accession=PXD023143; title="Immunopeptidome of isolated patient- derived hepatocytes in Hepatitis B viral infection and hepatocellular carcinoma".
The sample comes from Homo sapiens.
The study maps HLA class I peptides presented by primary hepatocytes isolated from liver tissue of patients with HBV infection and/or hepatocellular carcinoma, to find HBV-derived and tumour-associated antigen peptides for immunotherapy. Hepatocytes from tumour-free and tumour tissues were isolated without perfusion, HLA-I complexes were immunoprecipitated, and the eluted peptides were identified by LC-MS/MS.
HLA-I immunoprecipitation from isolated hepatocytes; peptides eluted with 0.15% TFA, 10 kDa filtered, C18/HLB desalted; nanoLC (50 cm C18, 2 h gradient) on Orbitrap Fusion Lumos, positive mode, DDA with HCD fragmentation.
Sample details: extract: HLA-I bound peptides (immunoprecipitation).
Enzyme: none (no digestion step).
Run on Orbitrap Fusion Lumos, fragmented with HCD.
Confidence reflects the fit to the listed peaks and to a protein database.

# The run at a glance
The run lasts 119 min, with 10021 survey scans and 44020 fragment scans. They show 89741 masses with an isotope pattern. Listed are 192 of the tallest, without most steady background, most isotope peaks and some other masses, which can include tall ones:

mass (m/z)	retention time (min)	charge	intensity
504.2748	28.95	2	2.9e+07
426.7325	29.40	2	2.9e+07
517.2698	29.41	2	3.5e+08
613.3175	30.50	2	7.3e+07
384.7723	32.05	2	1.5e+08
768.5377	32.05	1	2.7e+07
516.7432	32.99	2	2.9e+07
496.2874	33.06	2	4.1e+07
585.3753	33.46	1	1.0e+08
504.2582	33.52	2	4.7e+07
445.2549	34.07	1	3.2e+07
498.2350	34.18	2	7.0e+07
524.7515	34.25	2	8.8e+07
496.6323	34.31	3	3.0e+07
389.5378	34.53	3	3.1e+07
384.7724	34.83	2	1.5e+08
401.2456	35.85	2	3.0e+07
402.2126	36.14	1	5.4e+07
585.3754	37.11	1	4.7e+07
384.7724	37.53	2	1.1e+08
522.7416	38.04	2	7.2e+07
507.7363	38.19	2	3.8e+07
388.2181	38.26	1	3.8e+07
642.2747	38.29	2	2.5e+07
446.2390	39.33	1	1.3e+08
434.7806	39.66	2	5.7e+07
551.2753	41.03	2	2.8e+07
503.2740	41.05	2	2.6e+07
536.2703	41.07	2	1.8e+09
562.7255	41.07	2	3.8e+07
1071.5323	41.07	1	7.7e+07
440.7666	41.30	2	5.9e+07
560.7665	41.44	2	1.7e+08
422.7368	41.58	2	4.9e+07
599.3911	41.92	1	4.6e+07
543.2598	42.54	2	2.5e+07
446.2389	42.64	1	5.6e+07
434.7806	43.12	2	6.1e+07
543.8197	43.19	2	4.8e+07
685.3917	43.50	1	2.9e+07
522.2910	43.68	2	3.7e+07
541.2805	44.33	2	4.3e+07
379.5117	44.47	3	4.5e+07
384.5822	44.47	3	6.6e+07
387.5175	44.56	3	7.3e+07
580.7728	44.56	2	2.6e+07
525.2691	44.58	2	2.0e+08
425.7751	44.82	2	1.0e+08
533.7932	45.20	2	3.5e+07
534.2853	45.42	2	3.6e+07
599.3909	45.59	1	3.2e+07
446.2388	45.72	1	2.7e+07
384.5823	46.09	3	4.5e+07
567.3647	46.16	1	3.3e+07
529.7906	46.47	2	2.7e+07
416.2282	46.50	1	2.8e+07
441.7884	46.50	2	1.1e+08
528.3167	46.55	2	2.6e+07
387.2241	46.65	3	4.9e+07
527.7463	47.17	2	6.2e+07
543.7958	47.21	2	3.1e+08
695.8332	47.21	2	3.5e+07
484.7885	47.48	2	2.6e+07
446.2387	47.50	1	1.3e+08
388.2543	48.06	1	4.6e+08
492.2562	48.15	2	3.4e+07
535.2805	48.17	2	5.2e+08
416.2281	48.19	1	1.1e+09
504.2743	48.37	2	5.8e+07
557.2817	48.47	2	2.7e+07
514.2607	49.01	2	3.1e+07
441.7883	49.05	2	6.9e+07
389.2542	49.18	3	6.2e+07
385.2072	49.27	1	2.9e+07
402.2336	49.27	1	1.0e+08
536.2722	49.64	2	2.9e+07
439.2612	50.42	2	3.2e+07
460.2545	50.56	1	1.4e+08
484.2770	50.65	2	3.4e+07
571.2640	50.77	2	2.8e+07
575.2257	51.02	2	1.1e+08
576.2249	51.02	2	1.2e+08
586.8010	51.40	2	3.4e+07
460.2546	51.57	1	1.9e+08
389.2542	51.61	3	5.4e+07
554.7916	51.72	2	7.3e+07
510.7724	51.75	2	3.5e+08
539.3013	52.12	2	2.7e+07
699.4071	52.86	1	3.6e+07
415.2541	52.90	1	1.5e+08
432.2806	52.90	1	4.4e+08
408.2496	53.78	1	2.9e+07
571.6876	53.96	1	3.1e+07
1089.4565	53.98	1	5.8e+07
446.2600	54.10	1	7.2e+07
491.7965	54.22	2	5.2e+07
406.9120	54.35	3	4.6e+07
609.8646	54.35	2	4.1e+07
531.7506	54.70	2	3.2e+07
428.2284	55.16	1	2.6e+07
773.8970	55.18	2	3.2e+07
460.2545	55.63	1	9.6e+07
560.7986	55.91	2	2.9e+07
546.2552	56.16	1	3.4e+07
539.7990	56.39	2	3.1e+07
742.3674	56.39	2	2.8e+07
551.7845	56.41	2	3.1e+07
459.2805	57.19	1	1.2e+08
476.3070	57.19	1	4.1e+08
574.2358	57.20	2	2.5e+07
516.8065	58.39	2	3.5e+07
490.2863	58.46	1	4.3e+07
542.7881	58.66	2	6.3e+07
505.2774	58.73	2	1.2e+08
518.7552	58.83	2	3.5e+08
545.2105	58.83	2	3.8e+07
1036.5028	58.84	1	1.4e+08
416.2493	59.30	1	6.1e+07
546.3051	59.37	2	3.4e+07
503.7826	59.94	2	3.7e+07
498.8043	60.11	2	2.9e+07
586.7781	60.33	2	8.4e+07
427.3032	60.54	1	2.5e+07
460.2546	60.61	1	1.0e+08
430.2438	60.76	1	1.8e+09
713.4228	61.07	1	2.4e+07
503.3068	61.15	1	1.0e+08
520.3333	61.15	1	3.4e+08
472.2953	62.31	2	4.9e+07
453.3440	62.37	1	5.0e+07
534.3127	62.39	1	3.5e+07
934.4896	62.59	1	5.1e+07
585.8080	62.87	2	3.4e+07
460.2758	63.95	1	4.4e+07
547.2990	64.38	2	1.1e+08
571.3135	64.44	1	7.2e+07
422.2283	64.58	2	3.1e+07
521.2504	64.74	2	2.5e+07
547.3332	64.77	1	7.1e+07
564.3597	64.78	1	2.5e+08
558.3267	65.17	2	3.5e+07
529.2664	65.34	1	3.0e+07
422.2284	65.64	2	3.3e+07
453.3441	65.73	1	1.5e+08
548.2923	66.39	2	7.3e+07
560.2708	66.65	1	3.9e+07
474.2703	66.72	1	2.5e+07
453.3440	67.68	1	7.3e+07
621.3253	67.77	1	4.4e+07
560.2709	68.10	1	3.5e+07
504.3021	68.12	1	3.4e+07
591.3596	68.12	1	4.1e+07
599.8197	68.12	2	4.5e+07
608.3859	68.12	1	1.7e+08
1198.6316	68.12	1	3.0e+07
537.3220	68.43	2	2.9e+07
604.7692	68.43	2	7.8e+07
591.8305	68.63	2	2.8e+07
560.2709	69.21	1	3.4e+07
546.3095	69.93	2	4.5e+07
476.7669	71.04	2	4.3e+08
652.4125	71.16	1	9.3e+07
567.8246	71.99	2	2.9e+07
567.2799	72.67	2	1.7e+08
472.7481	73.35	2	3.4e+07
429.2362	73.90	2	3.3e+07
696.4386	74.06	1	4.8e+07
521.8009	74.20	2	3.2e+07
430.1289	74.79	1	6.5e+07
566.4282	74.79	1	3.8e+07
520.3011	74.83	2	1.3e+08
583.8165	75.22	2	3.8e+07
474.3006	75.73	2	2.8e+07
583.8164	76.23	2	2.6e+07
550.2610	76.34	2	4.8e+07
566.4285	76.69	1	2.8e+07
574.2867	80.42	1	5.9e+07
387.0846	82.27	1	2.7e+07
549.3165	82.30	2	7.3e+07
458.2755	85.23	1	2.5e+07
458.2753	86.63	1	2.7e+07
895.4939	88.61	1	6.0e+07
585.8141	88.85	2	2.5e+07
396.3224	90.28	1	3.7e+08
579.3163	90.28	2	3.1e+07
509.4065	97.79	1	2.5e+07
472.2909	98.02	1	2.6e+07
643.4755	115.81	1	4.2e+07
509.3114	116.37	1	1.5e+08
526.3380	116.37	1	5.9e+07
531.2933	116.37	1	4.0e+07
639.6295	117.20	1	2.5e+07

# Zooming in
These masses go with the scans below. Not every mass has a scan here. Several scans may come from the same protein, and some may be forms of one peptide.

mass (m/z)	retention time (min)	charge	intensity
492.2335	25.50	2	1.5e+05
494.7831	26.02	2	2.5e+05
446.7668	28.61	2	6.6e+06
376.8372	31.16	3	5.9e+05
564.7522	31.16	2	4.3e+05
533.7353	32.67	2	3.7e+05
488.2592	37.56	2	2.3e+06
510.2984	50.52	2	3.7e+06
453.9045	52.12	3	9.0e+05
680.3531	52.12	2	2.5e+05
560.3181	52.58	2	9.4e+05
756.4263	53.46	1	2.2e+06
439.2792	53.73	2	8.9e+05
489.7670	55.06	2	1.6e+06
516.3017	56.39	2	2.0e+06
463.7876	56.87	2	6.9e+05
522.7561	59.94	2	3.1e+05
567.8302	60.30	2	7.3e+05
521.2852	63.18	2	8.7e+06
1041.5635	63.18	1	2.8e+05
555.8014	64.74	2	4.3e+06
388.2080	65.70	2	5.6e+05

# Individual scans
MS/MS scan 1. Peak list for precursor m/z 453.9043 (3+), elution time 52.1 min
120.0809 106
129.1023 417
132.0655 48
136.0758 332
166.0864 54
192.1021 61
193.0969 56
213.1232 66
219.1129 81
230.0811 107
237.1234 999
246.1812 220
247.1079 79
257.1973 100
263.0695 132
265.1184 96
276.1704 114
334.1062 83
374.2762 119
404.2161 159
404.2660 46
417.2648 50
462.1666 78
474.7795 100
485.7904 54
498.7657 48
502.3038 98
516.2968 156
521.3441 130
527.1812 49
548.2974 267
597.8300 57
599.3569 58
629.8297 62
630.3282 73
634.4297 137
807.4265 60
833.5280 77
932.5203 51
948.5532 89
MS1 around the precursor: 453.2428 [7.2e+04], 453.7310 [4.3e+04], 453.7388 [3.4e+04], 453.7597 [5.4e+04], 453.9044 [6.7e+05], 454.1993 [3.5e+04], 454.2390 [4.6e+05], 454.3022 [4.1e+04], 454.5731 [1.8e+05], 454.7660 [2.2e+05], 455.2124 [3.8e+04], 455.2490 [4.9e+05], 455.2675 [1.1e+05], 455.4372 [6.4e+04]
What each peak is: y2 +KV = 246.18; y3 +K = 374.28; y4 +F = 521.34; y5 +L = 634.43; y7 +AQ = 833.53; y7^2+ = 417.26; y8 +D = 948.55; y8^2+ = 474.78; y9^2+ +M[+15.9949] = 548.30; y10^2+ +Y = 629.83; b2 +TY = 265.12; b4 +M[+15.9949]D = 527.18; y9-CH4SO^2+ = 516.30; y10-CH4SO^2+ = 597.83; b2-H2O = 247.11; a2 = 237.12; int. KK = 257.20; int. M[+15.9949]D = 263.07; int. FK = 276.17; int. M[+15.9949]DA = 334.11; int. FKK = 404.27; int. M[+15.9949]DAQ = 462.17; imm(F) = 120.08; imm(Y) = 136.08; y10^2+ 13C = 630.33
Proposed sequence: TYM[+15.9949]DAQLFKKV
Estimated probability: 99%
Protein: Ral guanine nucleotide dissociation stimulator-like 1 (RGL1, Q9NZL6)

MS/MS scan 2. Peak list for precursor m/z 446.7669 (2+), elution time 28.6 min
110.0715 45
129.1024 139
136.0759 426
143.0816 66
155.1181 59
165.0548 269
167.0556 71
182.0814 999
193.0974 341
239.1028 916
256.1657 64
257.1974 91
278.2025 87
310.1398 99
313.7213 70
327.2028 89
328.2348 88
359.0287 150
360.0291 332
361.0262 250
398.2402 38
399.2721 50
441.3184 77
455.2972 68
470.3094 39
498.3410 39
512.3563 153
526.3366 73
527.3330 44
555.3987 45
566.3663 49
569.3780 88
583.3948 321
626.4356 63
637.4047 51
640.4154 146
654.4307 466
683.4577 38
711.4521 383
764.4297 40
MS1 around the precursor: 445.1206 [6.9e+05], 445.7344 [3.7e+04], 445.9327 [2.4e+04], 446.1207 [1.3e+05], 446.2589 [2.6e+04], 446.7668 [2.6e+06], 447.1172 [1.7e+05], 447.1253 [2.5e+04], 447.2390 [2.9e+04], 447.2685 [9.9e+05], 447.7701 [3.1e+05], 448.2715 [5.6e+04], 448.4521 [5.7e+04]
What each peak is: y1 +Y = 182.08; y2 +G = 239.10; y3 +A = 310.14; y8 = 764.43; b2 +KK = 257.20; b3 +A = 328.23; b4 +L = 441.32; b5 +A = 512.36; b6 +A = 583.39; b7 +A = 654.43; b8 +G = 711.45; b6-NH3 = 566.37; b7-NH3 = 637.40; a6 = 555.40; a7 = 626.44; a8 = 683.46; int. AA = 143.08; int. ALA = 256.17; int. ALAA = 327.20; imm(Y) = 136.08
Proposed sequence: KKALAAAGY
Estimated probability: 99%
Protein: Histone H1.4 (H1-4, P10412) (or a close relative)

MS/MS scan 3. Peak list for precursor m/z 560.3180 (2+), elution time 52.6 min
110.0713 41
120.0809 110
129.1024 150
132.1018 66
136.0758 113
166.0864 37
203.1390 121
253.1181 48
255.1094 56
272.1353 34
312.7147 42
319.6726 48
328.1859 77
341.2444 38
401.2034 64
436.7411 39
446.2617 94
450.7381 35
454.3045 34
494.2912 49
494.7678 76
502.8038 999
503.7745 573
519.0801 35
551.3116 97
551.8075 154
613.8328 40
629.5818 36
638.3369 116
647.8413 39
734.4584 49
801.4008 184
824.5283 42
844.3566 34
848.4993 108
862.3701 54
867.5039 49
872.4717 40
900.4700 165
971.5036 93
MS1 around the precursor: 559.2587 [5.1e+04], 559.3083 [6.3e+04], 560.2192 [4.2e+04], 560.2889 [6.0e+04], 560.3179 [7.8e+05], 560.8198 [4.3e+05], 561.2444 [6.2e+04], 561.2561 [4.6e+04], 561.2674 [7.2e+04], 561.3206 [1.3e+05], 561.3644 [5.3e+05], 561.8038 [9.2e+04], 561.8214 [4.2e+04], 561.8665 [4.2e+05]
What each peak is: y1 +L = 132.10; y2 +A = 203.14; y6 = 734.46; y7 +N = 848.50; y8^2+ +R = 502.80; b2 +DR = 272.14; b5^2+ +NIR = 328.19; b8^2+ +YVA = 494.77; y8-NH3^2+ = 494.29; b2-NH3 = 255.11; b5-NH3 = 638.34; b5-NH3^2+ = 319.67; b6-NH3 = 801.40; b6-NH3^2+ = 401.20; b7-NH3 = 900.47; b7-NH3^2+ = 450.74; b8-NH3 = 971.50; prec-H2O^2+ = 551.31; prec-NH3^2+ = 551.81; imm(Y) = 136.08
Proposed sequence: DRNIRYVAL
Estimated probability: 98%
Protein: AP-1 complex subunit gamma-like 2 (AP1G2, O75843)

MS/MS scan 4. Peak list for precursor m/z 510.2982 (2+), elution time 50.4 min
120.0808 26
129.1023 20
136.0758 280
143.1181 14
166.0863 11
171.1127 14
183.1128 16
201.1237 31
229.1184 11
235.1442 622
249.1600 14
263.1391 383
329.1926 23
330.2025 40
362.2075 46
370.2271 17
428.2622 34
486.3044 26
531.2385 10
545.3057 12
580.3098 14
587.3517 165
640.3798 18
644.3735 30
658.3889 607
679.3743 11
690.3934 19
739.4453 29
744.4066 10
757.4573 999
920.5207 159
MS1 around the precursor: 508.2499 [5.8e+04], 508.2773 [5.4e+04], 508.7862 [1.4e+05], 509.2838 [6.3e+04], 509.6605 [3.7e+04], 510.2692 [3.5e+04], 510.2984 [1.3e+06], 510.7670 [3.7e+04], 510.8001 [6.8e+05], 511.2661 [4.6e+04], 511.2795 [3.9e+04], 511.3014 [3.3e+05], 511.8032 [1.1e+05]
What each peak is: y3 +PTI = 330.20; y4 +R = 486.30; y5 +T = 587.35; y6 +A = 658.39; y7 +V = 757.46; y8 +Y = 920.52; b2 +VY = 263.14; b3 +V = 362.21; b6 +ATR = 690.39; y6-H2O = 640.38; y7-H2O = 739.45; y7-H2O^2+ = 370.23; a2 = 235.14; int. VA-CO = 143.12; int. VA = 171.11; int. ATR = 329.19; int. VATR = 428.26; imm(Y) = 136.08
Proposed sequence: VYVATRPTI
Estimated probability: 99%
Protein: Single-pass membrane and coiled-coil domain-containing protein 4 (SMCO4, Q9NRQ5)

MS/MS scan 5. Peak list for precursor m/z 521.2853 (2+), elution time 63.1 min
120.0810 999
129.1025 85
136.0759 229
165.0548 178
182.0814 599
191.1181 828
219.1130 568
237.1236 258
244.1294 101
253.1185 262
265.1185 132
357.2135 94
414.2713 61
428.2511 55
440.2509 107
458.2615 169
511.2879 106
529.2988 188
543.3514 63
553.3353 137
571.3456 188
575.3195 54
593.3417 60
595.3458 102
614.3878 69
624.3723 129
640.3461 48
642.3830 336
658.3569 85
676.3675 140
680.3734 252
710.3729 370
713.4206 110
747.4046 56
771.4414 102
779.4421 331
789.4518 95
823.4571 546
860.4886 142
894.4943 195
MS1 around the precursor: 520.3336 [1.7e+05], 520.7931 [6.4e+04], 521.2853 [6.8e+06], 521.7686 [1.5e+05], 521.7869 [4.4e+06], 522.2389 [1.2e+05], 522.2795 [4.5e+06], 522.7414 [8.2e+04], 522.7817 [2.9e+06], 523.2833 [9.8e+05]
What each peak is: y1 +Y = 182.08; y2 +A = 253.12; y5 +KTI = 595.35; y6 +D = 710.37; y7 +I = 823.46; y8 +A = 894.49; b2 +FA = 219.11; b5 +IDK = 575.32; b6 +T = 676.37; b7 +I = 789.45; b8 +A = 860.49; b6-H2O = 658.36; b7-H2O = 771.44; a2 = 191.12; int. DK = 244.13; int. IDK = 357.21; int. KTIA = 414.27; int. AIDK = 428.25; int. IDKT = 458.26; imm(F) = 120.08; imm(Y) = 136.08
Proposed sequence: FAIDKTIAY
Estimated probability: 99%
Protein: Sarcosine dehydrogenase, mitochondrial (SARDH, Q9UL12)

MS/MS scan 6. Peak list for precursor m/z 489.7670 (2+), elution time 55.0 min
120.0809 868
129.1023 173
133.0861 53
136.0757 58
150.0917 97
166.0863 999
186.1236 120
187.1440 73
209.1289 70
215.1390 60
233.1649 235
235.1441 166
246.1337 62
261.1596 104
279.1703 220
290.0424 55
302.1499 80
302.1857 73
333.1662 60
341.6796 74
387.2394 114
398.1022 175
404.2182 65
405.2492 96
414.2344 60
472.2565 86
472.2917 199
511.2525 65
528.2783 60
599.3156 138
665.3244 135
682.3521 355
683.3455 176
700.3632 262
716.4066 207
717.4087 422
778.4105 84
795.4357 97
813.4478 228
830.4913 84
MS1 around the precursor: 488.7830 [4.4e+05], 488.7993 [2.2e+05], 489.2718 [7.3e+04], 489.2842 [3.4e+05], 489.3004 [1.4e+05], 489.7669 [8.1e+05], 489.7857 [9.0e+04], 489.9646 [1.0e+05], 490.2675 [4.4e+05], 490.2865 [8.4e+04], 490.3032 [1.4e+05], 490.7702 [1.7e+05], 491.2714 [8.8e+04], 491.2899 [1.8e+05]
What each peak is: y1 +F = 166.09; y2 +L = 279.17; b2 +GK = 186.12; b4 +VE = 414.23; b5 +N = 528.28; b6 +A = 599.32; b7 +T = 700.36; b8 +L = 813.45; y2-H2O = 261.16; b5-NH3 = 511.25; b7-H2O = 682.35; b7-H2O^2+ = 341.68; b8-H2O = 795.44; int. TL-CO = 187.14; int. TL = 215.14; imm(F) = 120.08
Proposed sequence: GKVENATLF
Estimated probability: 99%
Protein: S1 RNA-binding domain-containing protein 1 (SRBD1, Q8N5C6)

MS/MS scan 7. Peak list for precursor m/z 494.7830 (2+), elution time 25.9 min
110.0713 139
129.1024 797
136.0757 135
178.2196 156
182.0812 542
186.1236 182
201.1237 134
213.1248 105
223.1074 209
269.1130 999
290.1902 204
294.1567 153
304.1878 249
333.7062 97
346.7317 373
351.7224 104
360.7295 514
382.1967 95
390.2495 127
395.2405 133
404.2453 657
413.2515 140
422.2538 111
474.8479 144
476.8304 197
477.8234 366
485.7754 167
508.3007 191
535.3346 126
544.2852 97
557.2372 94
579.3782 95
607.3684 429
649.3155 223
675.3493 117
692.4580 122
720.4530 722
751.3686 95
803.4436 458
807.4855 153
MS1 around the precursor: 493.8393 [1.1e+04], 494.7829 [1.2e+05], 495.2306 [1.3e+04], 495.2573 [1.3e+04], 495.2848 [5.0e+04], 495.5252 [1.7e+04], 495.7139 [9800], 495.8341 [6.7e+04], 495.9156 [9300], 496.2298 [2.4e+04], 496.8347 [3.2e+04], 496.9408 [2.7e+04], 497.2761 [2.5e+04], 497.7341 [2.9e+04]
What each peak is: y1 +Y = 182.08; y2 +S = 269.11; y3 +L = 382.20; y6 +GHV = 675.35; y7 +K = 803.44; b2 +GK = 186.12; b5 +KGH = 508.30; b6 +V = 607.37; b6^2+ = 304.19; b7 +L = 720.45; b7^2+ = 360.73; b8 +S = 807.49; b8^2+ = 404.25; b7-H2O^2+ = 351.72; b8-H2O^2+ = 395.24; a7 = 692.46; prec-H2O^2+ = 485.78; int. LS = 201.12; int. GHV = 294.16; int. KGHV = 422.25; imm(H) = 110.07; imm(Y) = 136.08
Proposed sequence: GKKGHVLSY
Estimated probability: 99%
Protein: Nuclear receptor corepressor 2 (NCOR2, Q9Y618)

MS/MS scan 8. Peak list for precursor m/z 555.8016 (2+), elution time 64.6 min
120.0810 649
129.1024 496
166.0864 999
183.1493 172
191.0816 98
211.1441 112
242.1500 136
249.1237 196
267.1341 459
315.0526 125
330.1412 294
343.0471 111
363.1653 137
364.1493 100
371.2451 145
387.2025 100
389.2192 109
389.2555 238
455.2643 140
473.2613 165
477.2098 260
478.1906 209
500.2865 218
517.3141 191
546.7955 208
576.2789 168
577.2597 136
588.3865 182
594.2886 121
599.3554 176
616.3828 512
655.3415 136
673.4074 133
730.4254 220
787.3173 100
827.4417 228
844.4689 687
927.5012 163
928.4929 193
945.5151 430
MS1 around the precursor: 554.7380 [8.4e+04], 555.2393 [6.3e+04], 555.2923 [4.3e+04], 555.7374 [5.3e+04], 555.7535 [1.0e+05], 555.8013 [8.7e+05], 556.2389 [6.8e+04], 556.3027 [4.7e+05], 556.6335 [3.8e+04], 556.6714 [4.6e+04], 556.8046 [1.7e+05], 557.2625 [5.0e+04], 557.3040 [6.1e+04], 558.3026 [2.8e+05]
What each peak is: y1 +F = 166.09; y2 +T = 267.13; y6 = 594.29; b3 +KFL = 389.26; b4 +Q = 517.31; b5 +V = 616.38; b6 +G = 673.41; b7 +G = 730.43; b8 +N = 844.47; b9 +T = 945.52; b9^2+ = 473.26; y2-H2O = 249.12; y3-H2O = 363.17; y3-NH3 = 364.15; y5-H2O = 477.21; y5-NH3 = 478.19; y6-H2O = 576.28; y6-NH3 = 577.26; b3-H2O = 371.25; b4-NH3 = 500.29; b5-NH3 = 599.36; b8-NH3 = 827.44; b9-H2O = 927.50; b9-NH3 = 928.49; a5 = 588.39; prec-H2O^2+ = 546.80; int. LQ = 242.15; int. GGNT = 330.14; int. FLQ = 389.22; imm(F) = 120.08
Proposed sequence: KFLQVGGNTF
Estimated probability: 99%
Protein: Tyrosine-protein kinase HCK (HCK, P08631)

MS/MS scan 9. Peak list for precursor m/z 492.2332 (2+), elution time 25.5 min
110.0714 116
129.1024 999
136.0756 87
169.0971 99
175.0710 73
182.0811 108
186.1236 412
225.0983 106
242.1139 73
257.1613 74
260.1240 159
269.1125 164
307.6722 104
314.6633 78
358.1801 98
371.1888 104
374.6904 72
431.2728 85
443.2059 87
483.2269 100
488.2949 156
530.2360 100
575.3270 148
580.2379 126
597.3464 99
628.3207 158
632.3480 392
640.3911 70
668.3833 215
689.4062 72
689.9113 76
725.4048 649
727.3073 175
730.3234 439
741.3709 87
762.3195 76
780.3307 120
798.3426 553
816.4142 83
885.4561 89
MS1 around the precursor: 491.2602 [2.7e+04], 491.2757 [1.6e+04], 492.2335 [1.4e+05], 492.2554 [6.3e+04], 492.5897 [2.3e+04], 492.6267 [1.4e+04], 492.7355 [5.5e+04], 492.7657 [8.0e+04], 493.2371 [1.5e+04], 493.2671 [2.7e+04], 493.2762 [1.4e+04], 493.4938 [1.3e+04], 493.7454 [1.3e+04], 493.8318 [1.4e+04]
What each peak is: y1 +Y = 182.08; y2 +S = 269.11; y5 +SHS = 580.24; y6 +F = 727.31; y7 +A = 798.34; b2 +GK = 186.12; b3 +A = 257.16; b6 +FSH = 628.32; b6^2+ = 314.66; b7^2+ +S = 358.18; y7-H2O = 780.33; b2-NH3 = 169.10; prec-H2O^2+ = 483.23; int. AFSH = 443.21; imm(H) = 110.07; imm(Y) = 136.08
Proposed sequence: GKAFSHSSY
Estimated probability: 99%
Protein: Zinc finger protein 441 (ZNF441, Q8N8Z8)

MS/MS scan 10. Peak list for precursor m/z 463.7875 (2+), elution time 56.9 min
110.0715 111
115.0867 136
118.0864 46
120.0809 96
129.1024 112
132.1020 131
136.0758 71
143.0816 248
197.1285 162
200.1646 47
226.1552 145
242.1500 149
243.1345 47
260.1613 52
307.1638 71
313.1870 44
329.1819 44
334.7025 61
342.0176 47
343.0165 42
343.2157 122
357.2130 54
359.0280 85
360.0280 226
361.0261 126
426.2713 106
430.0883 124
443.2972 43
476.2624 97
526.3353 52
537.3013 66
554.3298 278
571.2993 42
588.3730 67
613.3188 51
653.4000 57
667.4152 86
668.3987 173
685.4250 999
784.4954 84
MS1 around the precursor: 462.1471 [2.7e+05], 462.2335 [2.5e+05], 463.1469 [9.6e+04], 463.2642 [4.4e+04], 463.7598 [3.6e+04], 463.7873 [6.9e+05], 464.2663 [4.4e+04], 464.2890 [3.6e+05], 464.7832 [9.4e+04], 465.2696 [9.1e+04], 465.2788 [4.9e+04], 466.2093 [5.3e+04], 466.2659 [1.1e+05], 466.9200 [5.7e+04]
What each peak is: y1 +L = 132.10; y2 +Q = 260.16; y5 +KSL = 588.37; y6 +P = 685.43; y6^2+ = 343.22; y7 +V = 784.50; b2 +AA = 143.08; b3 +V = 242.15; b6 +PKS = 554.33; b7 +L = 667.42; y2-NH3 = 243.13; y6-NH3 = 668.40; y6-NH3^2+ = 334.70; b6-NH3 = 537.30; a2 = 115.09; a6 = 526.34; int. VP = 197.13; int. PK = 226.16; int. PKS = 313.19; int. SLQ = 329.18; int. PKSL = 426.27
Proposed sequence: AAVPKSLQL
Estimated probability: 99%
Protein: AP-1 complex subunit gamma-like 2 (AP1G2, O75843)

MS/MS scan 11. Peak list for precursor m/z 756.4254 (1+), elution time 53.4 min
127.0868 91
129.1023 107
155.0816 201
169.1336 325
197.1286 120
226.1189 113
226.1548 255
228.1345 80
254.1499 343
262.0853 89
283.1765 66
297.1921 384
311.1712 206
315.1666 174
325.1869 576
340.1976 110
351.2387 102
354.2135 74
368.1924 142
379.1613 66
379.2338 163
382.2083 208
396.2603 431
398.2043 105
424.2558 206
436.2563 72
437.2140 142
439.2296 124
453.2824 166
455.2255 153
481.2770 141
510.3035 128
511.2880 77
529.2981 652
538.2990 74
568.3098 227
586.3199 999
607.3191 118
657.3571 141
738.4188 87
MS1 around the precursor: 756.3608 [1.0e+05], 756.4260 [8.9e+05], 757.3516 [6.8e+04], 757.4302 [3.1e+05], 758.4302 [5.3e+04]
What each peak is: y6 = 529.30; y7 +G = 586.32; y8 +A = 657.36; b3 +VAG = 228.13; b4 +P = 325.19; b5 +V = 424.26; b6 +G = 481.28; b7 +G = 538.30; y4-H2O = 315.17; y6-H2O = 511.29; y7-H2O = 568.31; b8-H2O = 607.32; a4 = 297.19; a5 = 396.26; a6 = 453.28; a7 = 510.30; prec-H2O = 738.42; int. GP-CO = 127.09; int. GP = 155.08; int. PV-CO = 169.13; int. PV = 197.13; int. AGP = 226.12; int. GPV = 254.15; int. GPVG = 311.17; int. PVGGS = 398.20
Proposed sequence: VAGPVGGSL
Estimated probability: 98%
Protein: CMRF35-like molecule 6 (CD300C, Q08708) (or a close relative)

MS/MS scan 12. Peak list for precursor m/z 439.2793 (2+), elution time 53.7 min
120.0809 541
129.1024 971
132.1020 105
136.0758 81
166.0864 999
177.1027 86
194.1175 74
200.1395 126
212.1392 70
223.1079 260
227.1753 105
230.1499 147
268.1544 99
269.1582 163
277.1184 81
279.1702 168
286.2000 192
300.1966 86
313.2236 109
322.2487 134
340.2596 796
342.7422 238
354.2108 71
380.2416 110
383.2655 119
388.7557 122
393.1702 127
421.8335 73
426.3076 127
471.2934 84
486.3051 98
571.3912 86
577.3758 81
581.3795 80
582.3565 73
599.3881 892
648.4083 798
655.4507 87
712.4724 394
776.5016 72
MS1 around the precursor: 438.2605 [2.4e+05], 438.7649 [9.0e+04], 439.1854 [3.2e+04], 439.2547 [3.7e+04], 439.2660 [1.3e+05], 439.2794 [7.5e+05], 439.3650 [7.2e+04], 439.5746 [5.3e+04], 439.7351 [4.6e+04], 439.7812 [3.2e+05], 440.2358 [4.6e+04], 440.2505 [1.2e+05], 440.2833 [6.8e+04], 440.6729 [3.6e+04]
What each peak is: y1 +F = 166.09; y2 +G = 223.11; y5 +KII = 577.38; y6 +A = 648.41; y7 +K = 776.50; y7^2+ = 388.76; b2 +TK = 230.15; b6 = 655.45; b7 +G = 712.47; y7-NH3^2+ = 380.24; b2-H2O = 212.14; int. KA = 200.14; int. II = 227.18; int. AKI = 313.22; int. AKII = 426.31; imm(F) = 120.08
Proposed sequence: TKAKIIGF
Estimated probability: 60%
Close rivals: TKAKLLGF (35%)
Mass alone cannot separate the I and L versions.
Protein: AP-2 complex subunit alpha-2 (AP2A2, O94973) (or a close relative)

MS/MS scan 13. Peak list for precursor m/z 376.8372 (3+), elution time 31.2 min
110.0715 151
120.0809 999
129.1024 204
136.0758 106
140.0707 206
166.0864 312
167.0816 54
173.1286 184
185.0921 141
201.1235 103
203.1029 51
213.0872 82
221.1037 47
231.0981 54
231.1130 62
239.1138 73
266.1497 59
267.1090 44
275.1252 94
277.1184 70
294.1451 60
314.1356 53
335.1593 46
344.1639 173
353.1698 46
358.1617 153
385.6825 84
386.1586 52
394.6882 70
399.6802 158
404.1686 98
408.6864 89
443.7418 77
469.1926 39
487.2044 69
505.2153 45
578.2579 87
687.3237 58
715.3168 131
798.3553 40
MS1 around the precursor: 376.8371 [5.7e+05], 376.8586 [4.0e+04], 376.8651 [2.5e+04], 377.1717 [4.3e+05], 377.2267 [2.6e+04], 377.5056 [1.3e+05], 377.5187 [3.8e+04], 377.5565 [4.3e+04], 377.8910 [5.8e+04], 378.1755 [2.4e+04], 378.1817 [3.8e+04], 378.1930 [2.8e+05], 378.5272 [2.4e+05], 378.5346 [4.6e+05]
What each peak is: y1 +F = 166.09; b2 +ET = 231.10; y2-H2O = 277.12; b2-H2O = 213.09; b5-H2O = 578.26; b6-H2O = 715.32; b6-H2O^2+ = 358.16; b7-H2O^2+ = 408.69; a2 = 203.10; int. TV-CO = 173.13; int. TV = 201.12; int. HT-H2O = 221.10; int. HT = 239.11; int. EH = 267.11; int. HH = 275.13; int. EHH-H2O = 386.16; int. EHH = 404.17; int. EHHT = 505.22; imm(H) = 110.07; imm(F) = 120.08
Proposed sequence: ETVEHHTEF
Estimated probability: 90%
Protein: Peroxisomal targeting signal 2 receptor (PEX7, O00628)

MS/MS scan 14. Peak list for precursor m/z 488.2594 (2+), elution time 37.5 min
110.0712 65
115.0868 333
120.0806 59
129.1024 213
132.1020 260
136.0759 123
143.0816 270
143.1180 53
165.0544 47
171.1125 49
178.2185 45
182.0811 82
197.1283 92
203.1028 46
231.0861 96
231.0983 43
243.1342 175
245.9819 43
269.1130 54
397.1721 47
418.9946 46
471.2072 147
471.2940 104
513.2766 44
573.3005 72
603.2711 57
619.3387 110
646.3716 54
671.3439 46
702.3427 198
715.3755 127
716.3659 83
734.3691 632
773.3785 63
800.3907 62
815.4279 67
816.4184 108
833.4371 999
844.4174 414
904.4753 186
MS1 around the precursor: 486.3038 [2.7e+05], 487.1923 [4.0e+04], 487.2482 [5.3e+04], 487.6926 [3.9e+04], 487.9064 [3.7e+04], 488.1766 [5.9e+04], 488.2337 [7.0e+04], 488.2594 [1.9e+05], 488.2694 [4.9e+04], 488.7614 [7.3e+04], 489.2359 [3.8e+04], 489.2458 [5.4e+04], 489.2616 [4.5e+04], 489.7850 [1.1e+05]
What each peak is: y1 +L = 132.10; y5 = 619.34; y6 +D = 734.37; y7 +V = 833.44; y8 +A = 904.48; b2 +AA = 143.08; b5 +VDR = 513.28; b7 +TT = 715.38; b8 +E = 844.42; y2-H2O = 243.13; y7-H2O = 815.43; y7-NH3 = 816.42; a2 = 115.09; int. AV-CO = 143.12; int. AV = 171.11; int. TT = 203.10; int. TE = 231.10
Proposed sequence: AAVDRTTEL
Estimated probability: 99%
Protein: Protein bicaudal D homolog 2 (BICD2, Q8TD16)

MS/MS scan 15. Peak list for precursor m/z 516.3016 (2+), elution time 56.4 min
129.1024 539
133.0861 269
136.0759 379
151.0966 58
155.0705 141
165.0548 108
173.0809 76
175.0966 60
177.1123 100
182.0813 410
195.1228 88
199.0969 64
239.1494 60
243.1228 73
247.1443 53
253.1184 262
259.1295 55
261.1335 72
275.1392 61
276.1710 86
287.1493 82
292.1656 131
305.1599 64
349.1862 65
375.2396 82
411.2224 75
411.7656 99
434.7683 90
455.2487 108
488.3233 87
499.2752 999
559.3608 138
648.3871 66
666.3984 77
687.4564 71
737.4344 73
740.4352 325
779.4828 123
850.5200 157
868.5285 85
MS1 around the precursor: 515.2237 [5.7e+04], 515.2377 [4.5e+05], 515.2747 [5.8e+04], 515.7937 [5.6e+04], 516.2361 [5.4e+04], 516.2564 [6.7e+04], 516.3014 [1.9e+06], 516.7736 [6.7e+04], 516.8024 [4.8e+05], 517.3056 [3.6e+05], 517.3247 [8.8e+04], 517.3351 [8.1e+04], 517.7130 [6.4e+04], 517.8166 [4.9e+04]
What each peak is: y1 +Y = 182.08; y2 +A = 253.12; y6 = 740.44; y7 +K = 868.53; y7^2+ = 434.77; b2 +YK = 292.17; b5 +FKV = 666.40; b6 +I = 779.48; b7 +A = 850.52; b2-NH3 = 275.14; b5-H2O = 648.39; int. FKV = 375.24; int. FKVI = 488.32; imm(Y) = 136.08
Proposed sequence: YKFKVIAY
Estimated probability: 99%
Protein: Fibronectin type-III domain-containing protein 3A (FNDC3A, Q9Y2H6)

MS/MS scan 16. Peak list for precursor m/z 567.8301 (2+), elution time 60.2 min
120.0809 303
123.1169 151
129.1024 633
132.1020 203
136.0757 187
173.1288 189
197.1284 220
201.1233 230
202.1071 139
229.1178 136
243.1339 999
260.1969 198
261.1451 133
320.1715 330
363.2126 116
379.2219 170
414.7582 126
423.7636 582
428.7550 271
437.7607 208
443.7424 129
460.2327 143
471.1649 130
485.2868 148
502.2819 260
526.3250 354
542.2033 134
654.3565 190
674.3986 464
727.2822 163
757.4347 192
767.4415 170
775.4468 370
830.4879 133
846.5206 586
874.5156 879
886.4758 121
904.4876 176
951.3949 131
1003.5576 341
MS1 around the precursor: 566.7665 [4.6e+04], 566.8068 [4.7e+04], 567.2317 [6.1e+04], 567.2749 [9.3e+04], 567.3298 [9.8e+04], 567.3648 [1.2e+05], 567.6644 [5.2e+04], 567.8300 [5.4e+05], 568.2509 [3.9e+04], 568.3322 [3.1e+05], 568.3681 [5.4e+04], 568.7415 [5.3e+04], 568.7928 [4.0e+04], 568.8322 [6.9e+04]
What each peak is: y1 +L = 132.10; y2 +E = 261.15; b7 = 874.52; b7^2+ = 437.76; b8 +E = 1003.56; b8^2+ = 502.28; y2-H2O = 243.13; b7-H2O^2+ = 428.76; a7 = 846.52; imm(F) = 120.08
Proposed sequence: KFRVLETEL
Estimated probability: 40%
Protein: Ankyrin repeat domain-containing protein 36C (ANKRD36C, Q5JPF3), if the peptide is right

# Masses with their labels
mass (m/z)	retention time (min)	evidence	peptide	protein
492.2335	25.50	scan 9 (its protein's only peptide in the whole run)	GKAFSHSSY	ZNF441 (rests on one peptide)
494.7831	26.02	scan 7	GKKGHVLSY	NCOR2
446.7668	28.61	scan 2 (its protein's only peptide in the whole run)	KKALAAAGY	H1-4 (or a close relative) (rests on one peptide)
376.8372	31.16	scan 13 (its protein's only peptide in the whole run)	ETVEHHTEF	PEX7 (rests on one peptide)
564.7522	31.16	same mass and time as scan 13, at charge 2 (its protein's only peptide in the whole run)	ETVEHHTEF	PEX7 (rests on one peptide)
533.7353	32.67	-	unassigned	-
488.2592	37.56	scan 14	AAVDRTTEL	BICD2
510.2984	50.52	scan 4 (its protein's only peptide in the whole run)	VYVATRPTI	SMCO4 (rests on one peptide)
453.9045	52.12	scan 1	TYM[+15.9949]DAQLFKKV	RGL1
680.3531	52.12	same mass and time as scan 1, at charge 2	TYM[+15.9949]DAQLFKKV	RGL1
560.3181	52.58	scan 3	DRNIRYVAL	AP1G2
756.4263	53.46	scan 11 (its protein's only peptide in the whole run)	VAGPVGGSL	CD300C (or a close relative) (rests on one peptide)
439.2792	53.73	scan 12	TKAKIIGF (I or L uncertain)	AP2A2 (or a close relative)
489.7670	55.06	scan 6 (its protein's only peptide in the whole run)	GKVENATLF	SRBD1 (rests on one peptide)
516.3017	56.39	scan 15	YKFKVIAY	FNDC3A
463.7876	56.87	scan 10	AAVPKSLQL	AP1G2
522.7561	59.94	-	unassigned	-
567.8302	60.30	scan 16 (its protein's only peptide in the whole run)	KFRVLETEL (only a guess)	ANKRD36C, if the peptide is right (rests on one peptide)
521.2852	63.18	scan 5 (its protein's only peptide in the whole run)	FAIDKTIAY	SARDH (rests on one peptide)
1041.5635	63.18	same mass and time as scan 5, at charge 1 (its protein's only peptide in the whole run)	FAIDKTIAY	SARDH (rests on one peptide)
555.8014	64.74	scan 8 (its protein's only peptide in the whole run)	KFLQVGGNTF	HCK (rests on one peptide)
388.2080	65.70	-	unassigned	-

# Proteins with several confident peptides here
- Scans 3 and 10: 2 peptides of AP-1 complex subunit gamma-like 2 (AP1G2, O75843). These scans cover residues 322-330 and 715-723 of its 785 residues.